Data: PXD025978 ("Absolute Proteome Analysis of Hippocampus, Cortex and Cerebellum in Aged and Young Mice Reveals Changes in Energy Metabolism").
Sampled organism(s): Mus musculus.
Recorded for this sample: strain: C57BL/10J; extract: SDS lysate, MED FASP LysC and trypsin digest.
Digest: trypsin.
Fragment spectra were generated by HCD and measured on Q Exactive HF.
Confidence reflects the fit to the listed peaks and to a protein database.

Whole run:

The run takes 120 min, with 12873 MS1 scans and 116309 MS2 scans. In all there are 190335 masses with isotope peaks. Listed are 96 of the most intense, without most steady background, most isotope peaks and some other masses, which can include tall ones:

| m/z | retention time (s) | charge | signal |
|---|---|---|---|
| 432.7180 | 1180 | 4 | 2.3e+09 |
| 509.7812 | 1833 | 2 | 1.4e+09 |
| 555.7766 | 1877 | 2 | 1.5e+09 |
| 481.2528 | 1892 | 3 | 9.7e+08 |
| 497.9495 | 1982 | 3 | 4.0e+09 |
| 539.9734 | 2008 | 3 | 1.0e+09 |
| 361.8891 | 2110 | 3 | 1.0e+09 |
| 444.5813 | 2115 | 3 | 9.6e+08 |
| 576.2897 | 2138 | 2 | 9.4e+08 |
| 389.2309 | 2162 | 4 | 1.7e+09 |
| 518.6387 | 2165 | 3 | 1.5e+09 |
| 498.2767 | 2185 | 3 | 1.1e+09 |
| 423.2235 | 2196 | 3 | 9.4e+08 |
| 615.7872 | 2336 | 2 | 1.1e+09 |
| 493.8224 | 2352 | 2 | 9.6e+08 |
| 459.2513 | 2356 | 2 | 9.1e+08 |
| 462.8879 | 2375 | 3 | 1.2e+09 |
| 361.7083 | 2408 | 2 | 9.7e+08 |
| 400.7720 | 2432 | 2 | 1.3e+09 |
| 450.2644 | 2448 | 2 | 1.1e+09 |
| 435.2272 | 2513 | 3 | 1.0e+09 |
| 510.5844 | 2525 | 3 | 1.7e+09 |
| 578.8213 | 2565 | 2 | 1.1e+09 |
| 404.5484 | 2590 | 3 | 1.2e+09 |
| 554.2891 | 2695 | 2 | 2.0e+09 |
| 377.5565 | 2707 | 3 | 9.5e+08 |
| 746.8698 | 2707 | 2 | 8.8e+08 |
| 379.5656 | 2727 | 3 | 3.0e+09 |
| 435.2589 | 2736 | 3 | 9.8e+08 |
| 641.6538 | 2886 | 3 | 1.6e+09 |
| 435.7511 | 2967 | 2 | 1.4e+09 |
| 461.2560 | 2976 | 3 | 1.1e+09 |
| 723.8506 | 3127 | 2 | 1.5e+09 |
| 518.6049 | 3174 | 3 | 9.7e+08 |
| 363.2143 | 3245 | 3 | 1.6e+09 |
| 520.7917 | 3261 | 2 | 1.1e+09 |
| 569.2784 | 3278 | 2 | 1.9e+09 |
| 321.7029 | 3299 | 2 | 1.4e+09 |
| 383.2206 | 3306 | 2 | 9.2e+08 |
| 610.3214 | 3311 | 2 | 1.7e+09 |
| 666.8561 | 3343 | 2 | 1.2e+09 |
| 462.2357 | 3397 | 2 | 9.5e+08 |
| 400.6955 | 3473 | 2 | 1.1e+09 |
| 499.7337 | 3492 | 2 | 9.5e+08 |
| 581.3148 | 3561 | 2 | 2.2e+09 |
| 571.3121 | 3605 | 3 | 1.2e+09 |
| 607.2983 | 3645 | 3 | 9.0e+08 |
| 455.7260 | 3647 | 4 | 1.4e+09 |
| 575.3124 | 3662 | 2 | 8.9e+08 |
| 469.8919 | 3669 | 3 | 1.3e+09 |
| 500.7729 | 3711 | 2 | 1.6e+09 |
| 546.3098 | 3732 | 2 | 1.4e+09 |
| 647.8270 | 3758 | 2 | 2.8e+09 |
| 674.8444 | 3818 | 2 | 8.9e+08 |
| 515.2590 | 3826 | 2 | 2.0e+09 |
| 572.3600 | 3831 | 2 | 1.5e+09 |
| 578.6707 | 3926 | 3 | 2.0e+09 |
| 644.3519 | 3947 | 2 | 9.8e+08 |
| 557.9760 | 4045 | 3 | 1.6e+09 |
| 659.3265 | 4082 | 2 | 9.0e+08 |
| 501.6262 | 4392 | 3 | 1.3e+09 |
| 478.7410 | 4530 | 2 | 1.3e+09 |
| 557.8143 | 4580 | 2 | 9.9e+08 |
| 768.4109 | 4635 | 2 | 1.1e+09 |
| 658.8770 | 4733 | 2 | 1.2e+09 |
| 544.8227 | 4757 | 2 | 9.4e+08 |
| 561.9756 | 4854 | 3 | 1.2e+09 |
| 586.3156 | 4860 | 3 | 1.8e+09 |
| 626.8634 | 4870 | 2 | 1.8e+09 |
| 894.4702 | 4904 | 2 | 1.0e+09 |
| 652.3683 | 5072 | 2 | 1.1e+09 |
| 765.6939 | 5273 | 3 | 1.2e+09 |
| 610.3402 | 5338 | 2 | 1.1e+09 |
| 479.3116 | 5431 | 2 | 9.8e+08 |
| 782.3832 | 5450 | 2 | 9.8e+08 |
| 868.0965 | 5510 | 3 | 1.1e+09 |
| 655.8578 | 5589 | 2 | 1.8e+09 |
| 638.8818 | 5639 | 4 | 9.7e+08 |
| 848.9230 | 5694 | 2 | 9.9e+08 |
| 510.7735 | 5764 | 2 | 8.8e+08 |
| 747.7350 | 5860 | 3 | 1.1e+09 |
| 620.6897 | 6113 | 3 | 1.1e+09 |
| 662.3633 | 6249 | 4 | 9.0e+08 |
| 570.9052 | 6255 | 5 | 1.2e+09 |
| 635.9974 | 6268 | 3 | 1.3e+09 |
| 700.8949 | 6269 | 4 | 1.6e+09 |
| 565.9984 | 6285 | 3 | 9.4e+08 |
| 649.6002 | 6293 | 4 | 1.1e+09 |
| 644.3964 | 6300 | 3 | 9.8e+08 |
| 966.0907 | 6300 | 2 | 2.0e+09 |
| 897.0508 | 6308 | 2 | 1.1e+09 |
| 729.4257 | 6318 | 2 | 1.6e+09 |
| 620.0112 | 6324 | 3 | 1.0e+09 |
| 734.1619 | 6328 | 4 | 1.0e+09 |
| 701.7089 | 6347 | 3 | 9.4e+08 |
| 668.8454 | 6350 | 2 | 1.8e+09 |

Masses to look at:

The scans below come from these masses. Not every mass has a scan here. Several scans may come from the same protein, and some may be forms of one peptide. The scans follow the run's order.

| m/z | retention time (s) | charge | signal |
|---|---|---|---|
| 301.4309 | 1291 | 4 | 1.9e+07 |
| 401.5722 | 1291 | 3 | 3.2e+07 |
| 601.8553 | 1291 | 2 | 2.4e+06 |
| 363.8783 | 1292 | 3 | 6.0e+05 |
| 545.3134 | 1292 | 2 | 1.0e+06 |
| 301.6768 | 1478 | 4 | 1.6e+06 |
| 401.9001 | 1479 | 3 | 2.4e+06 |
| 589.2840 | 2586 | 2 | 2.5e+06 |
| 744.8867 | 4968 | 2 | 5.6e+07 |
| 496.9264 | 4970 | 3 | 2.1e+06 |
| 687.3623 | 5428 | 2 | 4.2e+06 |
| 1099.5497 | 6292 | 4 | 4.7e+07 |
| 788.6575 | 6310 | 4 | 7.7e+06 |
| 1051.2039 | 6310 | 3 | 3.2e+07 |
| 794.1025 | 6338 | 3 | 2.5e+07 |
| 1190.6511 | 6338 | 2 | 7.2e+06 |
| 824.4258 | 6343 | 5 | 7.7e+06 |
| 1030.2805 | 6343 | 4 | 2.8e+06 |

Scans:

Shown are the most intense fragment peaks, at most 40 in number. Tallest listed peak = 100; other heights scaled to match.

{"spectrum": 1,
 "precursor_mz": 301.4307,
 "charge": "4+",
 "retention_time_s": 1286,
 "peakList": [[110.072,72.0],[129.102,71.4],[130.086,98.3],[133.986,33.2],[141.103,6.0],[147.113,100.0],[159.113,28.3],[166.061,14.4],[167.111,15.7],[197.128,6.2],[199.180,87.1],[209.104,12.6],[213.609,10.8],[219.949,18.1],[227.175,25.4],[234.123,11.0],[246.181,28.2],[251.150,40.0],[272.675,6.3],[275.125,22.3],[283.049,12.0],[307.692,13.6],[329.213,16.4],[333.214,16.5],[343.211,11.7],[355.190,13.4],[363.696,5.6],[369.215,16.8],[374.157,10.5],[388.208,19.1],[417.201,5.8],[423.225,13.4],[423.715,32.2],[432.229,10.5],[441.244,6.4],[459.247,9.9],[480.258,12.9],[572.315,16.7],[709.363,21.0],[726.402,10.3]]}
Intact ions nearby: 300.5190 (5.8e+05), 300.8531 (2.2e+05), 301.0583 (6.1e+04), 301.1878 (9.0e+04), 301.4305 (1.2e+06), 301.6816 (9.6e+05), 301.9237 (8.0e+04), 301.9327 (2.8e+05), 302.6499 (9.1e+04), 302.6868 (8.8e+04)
Identified fragments:
147.113	y1
246.181	y2
333.214	y3
167.111	y3^2
363.696	y7^2
432.229	y8^2
227.175	b2
307.692	b5^2
343.211	b6^2
129.102	y1-H2O
130.086	y1-NH3
709.363	y7-NH3
355.190	y7-NH3^2
423.225	y8-H2O^2
423.715	y8-NH3^2
480.258	y9-NH3^2
199.180	a2
209.104	internal-HA
251.150	internal-LH
275.125	internal-HH
388.208	internal-LHH
417.201	internal-HHAA
459.247	internal-LHHA
110.072	immonium H
Peptide matches:
  ILLHHAANSVK [very strong, 99%]
From: Succinate-semialdehyde dehydrogenase, mitochondrial (Aldh5a1, Q8BWF0)

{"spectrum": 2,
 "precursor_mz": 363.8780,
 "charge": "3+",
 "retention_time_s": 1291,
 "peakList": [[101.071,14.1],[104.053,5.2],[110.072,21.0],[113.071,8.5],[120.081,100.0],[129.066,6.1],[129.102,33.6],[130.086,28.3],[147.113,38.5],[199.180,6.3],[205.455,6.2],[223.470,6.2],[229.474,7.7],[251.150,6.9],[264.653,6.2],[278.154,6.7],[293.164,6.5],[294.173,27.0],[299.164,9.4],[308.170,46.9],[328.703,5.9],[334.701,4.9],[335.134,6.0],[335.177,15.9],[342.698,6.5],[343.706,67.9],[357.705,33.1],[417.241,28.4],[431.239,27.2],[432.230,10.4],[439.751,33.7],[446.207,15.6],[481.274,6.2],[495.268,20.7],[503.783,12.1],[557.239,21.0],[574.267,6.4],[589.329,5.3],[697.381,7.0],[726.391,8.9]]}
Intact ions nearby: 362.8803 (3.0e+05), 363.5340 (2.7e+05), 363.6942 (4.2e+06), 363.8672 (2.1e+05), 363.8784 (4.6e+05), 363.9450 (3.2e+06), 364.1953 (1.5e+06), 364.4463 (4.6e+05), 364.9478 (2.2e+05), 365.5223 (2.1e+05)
Relative to scan 1, this peptide measures about 113.08 Da lighter. The two peak together, so the shorter may have broken off the longer in the ion source. The peaks in common include scan 1's y1 and y8^2. Moved by the same mass, divided by the ion's charge: that scan's b5^2 to 251.150 (b4^2 here).
Identified fragments:
147.113	y1
589.329	y6
726.391	y7
432.230	y8^2
251.150	b4^2
129.102	y1-H2O
130.086	y1-NH3
199.180	a2
110.072	immonium H
Peptide matches:
  LLHHAANSVK [strong, 85%]
  anything else [very weak, 15%]
From: Succinate-semialdehyde dehydrogenase, mitochondrial (Aldh5a1, Q8BWF0)

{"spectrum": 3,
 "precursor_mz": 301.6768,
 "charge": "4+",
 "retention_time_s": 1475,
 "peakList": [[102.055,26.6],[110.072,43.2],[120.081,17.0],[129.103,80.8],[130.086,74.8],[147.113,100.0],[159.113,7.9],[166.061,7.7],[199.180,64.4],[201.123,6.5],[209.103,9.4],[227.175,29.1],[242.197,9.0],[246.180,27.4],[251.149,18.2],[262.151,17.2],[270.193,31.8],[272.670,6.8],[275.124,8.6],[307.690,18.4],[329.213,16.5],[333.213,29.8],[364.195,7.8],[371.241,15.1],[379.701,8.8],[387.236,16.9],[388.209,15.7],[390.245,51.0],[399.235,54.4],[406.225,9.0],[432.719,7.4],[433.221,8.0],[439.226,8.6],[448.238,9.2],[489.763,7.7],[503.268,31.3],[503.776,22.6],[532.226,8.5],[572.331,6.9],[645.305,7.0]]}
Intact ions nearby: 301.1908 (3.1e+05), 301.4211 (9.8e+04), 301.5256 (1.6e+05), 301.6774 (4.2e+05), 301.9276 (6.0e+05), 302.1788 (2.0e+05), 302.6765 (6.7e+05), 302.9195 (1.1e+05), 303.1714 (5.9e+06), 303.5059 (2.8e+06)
Compared with scan 1, this peptide measures about 0.98 Da heavier. Shared peaks include that scan's b2, b5^2, y1, y2 and y3. Shifted by that mass, divided by the ion's charge: that scan's y8^2 to 432.719.
Identified fragments:
147.113	y1
246.180	y2
333.213	y3
448.238	y4
432.719	y8^2
227.175	b2
307.690	b5^2
129.103	y1-H2O
130.086	y1-NH3
199.180	a2
209.103	internal-HA
251.149	internal-LH
275.124	internal-HH
388.209	internal-LHH
110.072	immonium H
433.221	y8^2 iso1
Peptide matches:
  ILLHHAAN(deam)SVK [very strong, 98%]
From: Succinate-semialdehyde dehydrogenase, mitochondrial (Aldh5a1, Q8BWF0)

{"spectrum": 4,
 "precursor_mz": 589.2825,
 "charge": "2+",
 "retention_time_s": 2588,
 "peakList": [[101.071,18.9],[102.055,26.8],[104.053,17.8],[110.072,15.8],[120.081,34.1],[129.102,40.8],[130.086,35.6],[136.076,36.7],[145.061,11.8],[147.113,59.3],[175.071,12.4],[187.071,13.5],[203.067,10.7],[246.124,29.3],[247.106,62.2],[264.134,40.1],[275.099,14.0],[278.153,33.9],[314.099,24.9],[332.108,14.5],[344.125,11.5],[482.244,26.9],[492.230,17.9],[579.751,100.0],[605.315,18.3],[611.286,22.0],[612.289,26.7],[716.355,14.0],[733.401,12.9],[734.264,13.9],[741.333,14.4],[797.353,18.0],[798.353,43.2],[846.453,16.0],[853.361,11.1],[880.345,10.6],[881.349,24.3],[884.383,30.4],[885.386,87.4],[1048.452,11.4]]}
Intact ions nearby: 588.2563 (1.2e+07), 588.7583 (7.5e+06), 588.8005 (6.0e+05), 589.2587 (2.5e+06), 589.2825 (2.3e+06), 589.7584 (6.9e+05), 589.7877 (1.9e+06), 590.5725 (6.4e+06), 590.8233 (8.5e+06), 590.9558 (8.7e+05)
Identified fragments:
147.113	y1
492.230	y4
605.315	y5
846.453	y7
203.067	b2
332.108	b3
129.102	y1-H2O
130.086	y1-NH3
314.099	b3-H2O
885.386	b8-NH3
175.071	a2
101.071	immonium Q
102.055	immonium E
Peptide matches:
  DSELQLSEEK [very strong, 99%]
From: Serine/threonine-protein phosphatase 4 regulatory subunit 2 (Ppp4r2, Q0VGB7)
Probably mixed in: QYSGEEGFMK, 2+, precursor 588.26. Ions: y2 278.153, y4 482.244, y5 611.286, y7 797.353, y8 884.383

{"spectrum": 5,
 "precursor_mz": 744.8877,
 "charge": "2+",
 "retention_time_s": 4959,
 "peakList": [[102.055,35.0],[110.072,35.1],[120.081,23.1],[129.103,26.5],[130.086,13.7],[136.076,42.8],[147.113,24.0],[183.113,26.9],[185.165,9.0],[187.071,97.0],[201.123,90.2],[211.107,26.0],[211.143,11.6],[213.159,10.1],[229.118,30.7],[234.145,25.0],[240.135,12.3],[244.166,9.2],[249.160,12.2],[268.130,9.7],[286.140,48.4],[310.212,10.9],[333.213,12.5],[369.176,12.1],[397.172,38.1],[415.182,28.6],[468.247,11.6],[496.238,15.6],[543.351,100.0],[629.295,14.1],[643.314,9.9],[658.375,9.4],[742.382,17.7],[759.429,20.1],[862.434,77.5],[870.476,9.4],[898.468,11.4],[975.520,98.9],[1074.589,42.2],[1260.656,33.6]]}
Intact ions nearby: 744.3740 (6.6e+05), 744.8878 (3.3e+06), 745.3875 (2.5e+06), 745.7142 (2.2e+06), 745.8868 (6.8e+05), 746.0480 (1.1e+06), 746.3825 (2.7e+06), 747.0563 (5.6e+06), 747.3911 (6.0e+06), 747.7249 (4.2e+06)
Identified fragments:
147.113	y1
234.145	y2
333.213	y3
543.351	y5
658.375	y6
759.429	y7
862.434	y8
975.520	y9
1074.589	y10
1260.656	y12
229.118	b2
286.140	b3
415.182	b4
129.103	y1-H2O
130.086	y1-NH3
211.107	b2-H2O
268.130	b3-H2O
397.172	b4-H2O
496.238	b5-H2O
102.055	a1
201.123	a2
185.165	internal-VL-CO
187.071	internal-GE
211.143	internal-PL
213.159	internal-VL
310.212	internal-PLV
Peptide matches:
  EVGEVLCTDPLVSK [very strong, 99%]
From: Succinate-semialdehyde dehydrogenase, mitochondrial (Aldh5a1, Q8BWF0)

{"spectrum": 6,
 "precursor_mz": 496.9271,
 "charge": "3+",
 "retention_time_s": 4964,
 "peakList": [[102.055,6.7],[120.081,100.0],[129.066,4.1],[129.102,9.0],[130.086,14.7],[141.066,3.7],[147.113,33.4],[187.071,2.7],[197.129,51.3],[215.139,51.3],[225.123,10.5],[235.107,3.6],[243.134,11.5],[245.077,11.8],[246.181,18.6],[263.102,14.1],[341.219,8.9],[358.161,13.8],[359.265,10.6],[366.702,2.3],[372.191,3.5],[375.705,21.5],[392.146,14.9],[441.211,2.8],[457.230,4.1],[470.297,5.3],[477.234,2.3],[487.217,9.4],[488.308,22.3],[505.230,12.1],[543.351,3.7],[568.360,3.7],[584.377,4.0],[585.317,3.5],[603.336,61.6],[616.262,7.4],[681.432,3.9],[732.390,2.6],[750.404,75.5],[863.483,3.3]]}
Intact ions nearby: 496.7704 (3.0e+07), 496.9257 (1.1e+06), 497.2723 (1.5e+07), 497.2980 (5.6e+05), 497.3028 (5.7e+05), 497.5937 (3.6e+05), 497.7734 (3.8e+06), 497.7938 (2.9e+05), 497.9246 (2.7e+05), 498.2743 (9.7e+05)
Identified fragments:
147.113	y1
543.351	y5
129.102	y1-H2O
130.086	y1-NH3
215.139	y4-NH3^2
102.055	a1
Peptide matches:
  EVGEVLCTDPLVSK [weak, 60%]
  anything else [weak, 40%]
From: Succinate-semialdehyde dehydrogenase, mitochondrial (Aldh5a1, Q8BWF0), if the peptide is right

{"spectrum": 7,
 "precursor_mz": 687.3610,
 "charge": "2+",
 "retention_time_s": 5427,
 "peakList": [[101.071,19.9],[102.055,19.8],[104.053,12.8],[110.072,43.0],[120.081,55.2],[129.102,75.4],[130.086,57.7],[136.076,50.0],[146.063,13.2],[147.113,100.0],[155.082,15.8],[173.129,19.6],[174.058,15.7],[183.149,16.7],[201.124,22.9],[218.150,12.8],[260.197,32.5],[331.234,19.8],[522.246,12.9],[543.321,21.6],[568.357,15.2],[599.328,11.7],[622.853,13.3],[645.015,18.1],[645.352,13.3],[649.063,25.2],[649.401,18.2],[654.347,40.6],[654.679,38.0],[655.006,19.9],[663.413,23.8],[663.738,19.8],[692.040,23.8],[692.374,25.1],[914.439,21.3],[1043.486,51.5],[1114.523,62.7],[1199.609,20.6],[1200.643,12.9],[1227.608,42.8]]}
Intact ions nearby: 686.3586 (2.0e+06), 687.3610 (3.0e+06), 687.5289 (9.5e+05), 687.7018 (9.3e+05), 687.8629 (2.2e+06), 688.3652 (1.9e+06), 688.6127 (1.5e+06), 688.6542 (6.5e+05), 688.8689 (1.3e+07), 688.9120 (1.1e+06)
Identified fragments:
147.113	y1
260.197	y2
331.234	y3
543.321	y9^2
174.058	b1
914.439	b7
1043.486	b8
522.246	b8^2
1114.523	b9
1227.608	b10
129.102	y1-H2O
130.086	y1-NH3
146.063	a1
1199.609	a10
101.071	immonium Q
102.055	immonium E
104.053	immonium M
Peptide matches:
  (ac)-MDVERLQEALK [very strong, 99%]
From: Serine/threonine-protein phosphatase 4 regulatory subunit 2 (Ppp4r2, Q0VGB7)

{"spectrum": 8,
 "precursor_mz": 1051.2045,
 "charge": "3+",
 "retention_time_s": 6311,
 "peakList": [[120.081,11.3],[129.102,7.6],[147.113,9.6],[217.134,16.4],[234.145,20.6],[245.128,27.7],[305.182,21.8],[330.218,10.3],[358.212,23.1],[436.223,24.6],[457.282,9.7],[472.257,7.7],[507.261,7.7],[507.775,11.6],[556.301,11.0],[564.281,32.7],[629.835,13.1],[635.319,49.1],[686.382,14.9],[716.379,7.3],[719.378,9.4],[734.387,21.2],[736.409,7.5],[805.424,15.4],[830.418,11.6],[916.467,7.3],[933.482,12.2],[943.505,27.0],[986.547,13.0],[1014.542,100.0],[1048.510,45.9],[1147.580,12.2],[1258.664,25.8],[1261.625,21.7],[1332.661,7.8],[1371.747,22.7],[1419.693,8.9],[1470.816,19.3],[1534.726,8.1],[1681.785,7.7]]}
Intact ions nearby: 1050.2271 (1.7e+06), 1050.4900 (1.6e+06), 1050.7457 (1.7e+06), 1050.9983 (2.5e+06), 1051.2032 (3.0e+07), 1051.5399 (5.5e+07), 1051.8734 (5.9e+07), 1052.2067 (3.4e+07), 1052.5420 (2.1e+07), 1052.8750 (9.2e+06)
Identified fragments:
147.113	y1
234.145	y2
305.182	y3
436.223	y4
507.261	y5
564.281	y6
635.319	y7
734.387	y8
805.424	y9
933.482	y10
1048.510	y11
1147.580	y12
1261.625	y13
1332.661	y14
1419.693	y15
1534.726	y16
1681.785	y17
716.379	b6
830.418	b8
943.505	b9
472.257	b9^2
1014.542	b10
507.775	b10^2
556.301	b11^2
1258.664	b12
629.835	b12^2
1371.747	b13
686.382	b13^2
1470.816	b14
129.102	y1-H2O
245.128	y5-H2O^2
120.081	b2-NH3^2
986.547	a10
358.212	internal-PFI
457.282	internal-PFIV
719.378	internal-PFIVFD
Peptide matches:
  RVSMELGGLAPFIVFDSANVDQAVAGAMASK [very strong, 99%]
From: Succinate-semialdehyde dehydrogenase, mitochondrial (Aldh5a1, Q8BWF0)

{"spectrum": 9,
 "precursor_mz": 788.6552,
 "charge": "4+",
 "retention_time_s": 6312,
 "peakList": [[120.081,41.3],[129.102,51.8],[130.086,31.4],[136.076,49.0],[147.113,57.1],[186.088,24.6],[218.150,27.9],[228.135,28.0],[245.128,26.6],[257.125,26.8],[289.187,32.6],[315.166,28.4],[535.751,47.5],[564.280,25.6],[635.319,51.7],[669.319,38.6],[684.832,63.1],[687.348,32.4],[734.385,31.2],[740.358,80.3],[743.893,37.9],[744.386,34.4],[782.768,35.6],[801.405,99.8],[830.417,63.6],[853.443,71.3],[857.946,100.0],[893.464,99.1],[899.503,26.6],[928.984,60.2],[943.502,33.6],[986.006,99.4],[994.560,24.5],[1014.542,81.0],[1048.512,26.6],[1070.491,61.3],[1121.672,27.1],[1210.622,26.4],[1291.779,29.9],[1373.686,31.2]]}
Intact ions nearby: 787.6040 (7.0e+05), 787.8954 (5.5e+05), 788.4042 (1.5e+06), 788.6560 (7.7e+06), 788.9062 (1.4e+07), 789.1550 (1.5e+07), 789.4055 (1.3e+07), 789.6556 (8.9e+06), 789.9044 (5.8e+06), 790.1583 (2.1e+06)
The same neutral mass as scan 8, in a different charge state and at about the same time. Shared peaks include scan 8's b8, b9, b10, y1, y6, y7, y8 and y11.
Identified fragments:
147.113	y1
564.280	y6
635.319	y7
734.385	y8
1048.512	y11
830.417	b8
943.502	b9
1014.542	b10
129.102	y1-H2O
130.086	y1-NH3
245.128	y5-H2O^2
120.081	b2-NH3^2
857.946	b16-H2O^2
228.135	internal-LGG
Peptide matches:
  RVSMELGGLAPFIVFDSANVDQAVAGAMASK [strong, 90%]
From: Succinate-semialdehyde dehydrogenase, mitochondrial (Aldh5a1, Q8BWF0)

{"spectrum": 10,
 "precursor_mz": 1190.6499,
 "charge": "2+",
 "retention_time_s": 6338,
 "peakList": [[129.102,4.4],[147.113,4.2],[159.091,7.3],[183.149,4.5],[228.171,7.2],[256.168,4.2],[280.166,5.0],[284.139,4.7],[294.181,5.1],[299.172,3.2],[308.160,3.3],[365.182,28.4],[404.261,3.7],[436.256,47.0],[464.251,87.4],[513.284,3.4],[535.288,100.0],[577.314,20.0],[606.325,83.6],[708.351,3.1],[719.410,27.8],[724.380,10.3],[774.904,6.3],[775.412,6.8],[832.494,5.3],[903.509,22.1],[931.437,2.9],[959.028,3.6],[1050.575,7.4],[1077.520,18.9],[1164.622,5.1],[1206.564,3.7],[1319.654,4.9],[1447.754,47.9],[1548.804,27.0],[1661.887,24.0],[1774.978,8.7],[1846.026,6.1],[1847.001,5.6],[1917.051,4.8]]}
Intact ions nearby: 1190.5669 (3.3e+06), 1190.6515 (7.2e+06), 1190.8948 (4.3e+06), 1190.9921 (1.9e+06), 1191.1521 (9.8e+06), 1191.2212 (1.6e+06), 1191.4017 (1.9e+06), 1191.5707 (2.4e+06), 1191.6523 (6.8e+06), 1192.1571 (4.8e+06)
Identified fragments:
147.113	y1
404.261	y3
903.509	y8
1050.575	y9
1164.622	y10
1447.754	y12
724.380	y12^2
1548.804	y13
774.904	y13^2
1774.978	y15
1917.051	y17
959.028	y17^2
308.160	b3
365.182	b4
464.251	b5
535.288	b6
606.325	b7
719.410	b8
832.494	b9
1661.887	b16
129.102	y1-H2O
280.166	a3
436.256	a5
256.168	internal-VGV
284.139	internal-PW
299.172	internal-GVAA
159.091	immonium W
775.412	y13^2 iso1
Peptide matches:
  (pyro)-QPVGVAAIITPWNFPSAMITRK [very strong, 99%]
From: Succinate-semialdehyde dehydrogenase, mitochondrial (Aldh5a1, Q8BWF0)

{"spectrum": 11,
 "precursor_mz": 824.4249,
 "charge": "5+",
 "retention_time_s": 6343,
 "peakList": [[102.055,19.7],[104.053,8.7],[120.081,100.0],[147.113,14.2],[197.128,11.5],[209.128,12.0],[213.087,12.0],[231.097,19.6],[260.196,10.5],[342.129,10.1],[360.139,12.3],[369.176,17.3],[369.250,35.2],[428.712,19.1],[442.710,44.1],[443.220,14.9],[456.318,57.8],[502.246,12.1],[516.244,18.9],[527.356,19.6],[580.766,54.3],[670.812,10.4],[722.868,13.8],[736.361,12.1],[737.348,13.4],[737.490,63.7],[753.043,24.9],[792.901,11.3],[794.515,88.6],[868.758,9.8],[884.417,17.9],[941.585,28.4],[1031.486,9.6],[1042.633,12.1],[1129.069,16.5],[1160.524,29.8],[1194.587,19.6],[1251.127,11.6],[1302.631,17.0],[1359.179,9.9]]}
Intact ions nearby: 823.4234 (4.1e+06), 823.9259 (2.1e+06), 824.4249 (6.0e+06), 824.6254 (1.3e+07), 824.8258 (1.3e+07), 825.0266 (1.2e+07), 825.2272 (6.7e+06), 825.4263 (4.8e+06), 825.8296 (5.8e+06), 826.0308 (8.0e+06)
Identified fragments:
147.113	y1
260.196	y2
456.318	y4
527.356	y5
737.490	y7
369.250	y7^2
794.515	y8
941.585	y9
1042.633	y10
737.348	b7
369.176	b7^2
884.417	b8
442.710	b8^2
1031.486	b9
516.244	b9^2
1160.524	b10
580.766	b10^2
736.361	b13^2
792.901	b14^2
1129.069	b20^2
753.043	b20^3
1194.587	b21^2
1251.127	b22^2
1302.631	b23^2
868.758	b23^3
1359.179	b24^2
670.812	b12-H2O^2
197.128	internal-PV
213.087	internal-TE-H2O
231.097	internal-TE
342.129	internal-TEE-H2O
360.139	internal-TEE
102.055	immonium E
104.053	immonium M
120.081	immonium F
Peptide matches:
  RHQSGGNFFEPTLLSNVTRDMLCITEETFGPLAPVIK [very strong, 99%]
From: Succinate-semialdehyde dehydrogenase, mitochondrial (Aldh5a1, Q8BWF0)

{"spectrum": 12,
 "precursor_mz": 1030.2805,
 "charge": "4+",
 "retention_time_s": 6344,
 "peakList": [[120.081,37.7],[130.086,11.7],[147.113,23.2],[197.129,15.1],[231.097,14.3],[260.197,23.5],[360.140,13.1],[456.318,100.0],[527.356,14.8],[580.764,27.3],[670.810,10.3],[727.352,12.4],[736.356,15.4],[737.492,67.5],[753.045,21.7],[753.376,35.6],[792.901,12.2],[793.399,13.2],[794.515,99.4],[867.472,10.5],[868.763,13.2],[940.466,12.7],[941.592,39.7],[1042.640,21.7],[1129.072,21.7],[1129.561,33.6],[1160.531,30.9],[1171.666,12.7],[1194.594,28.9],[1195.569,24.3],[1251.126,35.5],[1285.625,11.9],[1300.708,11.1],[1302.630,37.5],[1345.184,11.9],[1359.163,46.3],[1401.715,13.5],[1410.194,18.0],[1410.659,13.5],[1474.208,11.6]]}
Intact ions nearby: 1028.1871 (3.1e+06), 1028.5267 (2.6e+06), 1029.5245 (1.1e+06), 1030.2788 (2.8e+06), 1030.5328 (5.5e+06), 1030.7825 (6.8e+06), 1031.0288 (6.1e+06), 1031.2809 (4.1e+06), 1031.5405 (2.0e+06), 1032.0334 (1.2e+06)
The same neutral mass as scan 11, at another charge and at about the same time. The peaks in common include scan 11's y1, y2, y4, y5, y7, y8, y9 and y10.
Identified fragments:
147.113	y1
260.197	y2
456.318	y4
527.356	y5
737.492	y7
794.515	y8
941.592	y9
1042.640	y10
1171.666	y11
1300.708	y12
1160.531	b10
580.764	b10^2
736.356	b13^2
792.901	b14^2
1129.072	b20^2
753.045	b20^3
1194.594	b21^2
1251.126	b22^2
1302.630	b23^2
868.763	b23^3
1359.163	b24^2
1474.208	b26^2
130.086	y1-NH3
670.810	b12-H2O^2
727.352	b13-H2O^2
197.129	internal-PV
231.097	internal-TE
360.140	internal-TEE
120.081	immonium F
753.376	b20^3 iso1
793.399	b14^2 iso1
Peptide matches:
  RHQSGGNFFEPTLLSNVTRDMLCITEETFGPLAPVIK [very strong, 99%]
From: Succinate-semialdehyde dehydrogenase, mitochondrial (Aldh5a1, Q8BWF0)

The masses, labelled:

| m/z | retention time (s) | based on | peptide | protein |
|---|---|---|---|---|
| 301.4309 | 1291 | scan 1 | ILLHHAANSVK | Aldh5a1 |
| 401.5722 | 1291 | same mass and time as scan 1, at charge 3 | ILLHHAANSVK | Aldh5a1 |
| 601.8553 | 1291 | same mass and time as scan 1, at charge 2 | ILLHHAANSVK | Aldh5a1 |
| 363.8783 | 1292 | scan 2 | LLHHAANSVK | Aldh5a1 |
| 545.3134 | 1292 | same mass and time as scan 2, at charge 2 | LLHHAANSVK | Aldh5a1 |
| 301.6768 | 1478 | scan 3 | ILLHHAAN(deam)SVK | Aldh5a1 |
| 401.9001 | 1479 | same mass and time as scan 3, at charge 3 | ILLHHAAN(deam)SVK | Aldh5a1 |
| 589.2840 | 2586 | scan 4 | DSELQLSEEK | Ppp4r2 |
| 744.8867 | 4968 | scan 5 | EVGEVLCTDPLVSK | Aldh5a1 |
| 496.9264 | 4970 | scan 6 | EVGEVLCTDPLVSK (uncertain) | Aldh5a1, if the peptide is right |
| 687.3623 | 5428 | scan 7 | (ac)-MDVERLQEALK | Ppp4r2 |
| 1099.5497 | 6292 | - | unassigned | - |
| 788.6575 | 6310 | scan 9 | RVSMELGGLAPFIVFDSANVDQAVAGAMASK | Aldh5a1 |
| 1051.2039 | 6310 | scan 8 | RVSMELGGLAPFIVFDSANVDQAVAGAMASK | Aldh5a1 |
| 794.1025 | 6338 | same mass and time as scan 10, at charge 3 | (pyro)-QPVGVAAIITPWNFPSAMITRK | Aldh5a1 |
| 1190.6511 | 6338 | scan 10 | (pyro)-QPVGVAAIITPWNFPSAMITRK | Aldh5a1 |
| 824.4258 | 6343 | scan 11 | RHQSGGNFFEPTLLSNVTRDMLCITEETFGPLAPVIK | Aldh5a1 |
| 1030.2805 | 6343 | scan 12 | RHQSGGNFFEPTLLSNVTRDMLCITEETFGPLAPVIK | Aldh5a1 |

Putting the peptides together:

- Scans 1, 2, 3, 5, 8, 9, 10, 11 and 12: 6 peptides of Succinate-semialdehyde dehydrogenase, mitochondrial (Aldh5a1, Q8BWF0). These scans cover residues 181-202, 254-267, 279-320 and 400-436 of its 523 residues. Scan 6 may belong here too.
- Scans 4 and 7: 2 peptides of Serine/threonine-protein phosphatase 4 regulatory subunit 2 (Ppp4r2, Q0VGB7). These scans cover residues 1-11 and 201-210 of its 417 residues.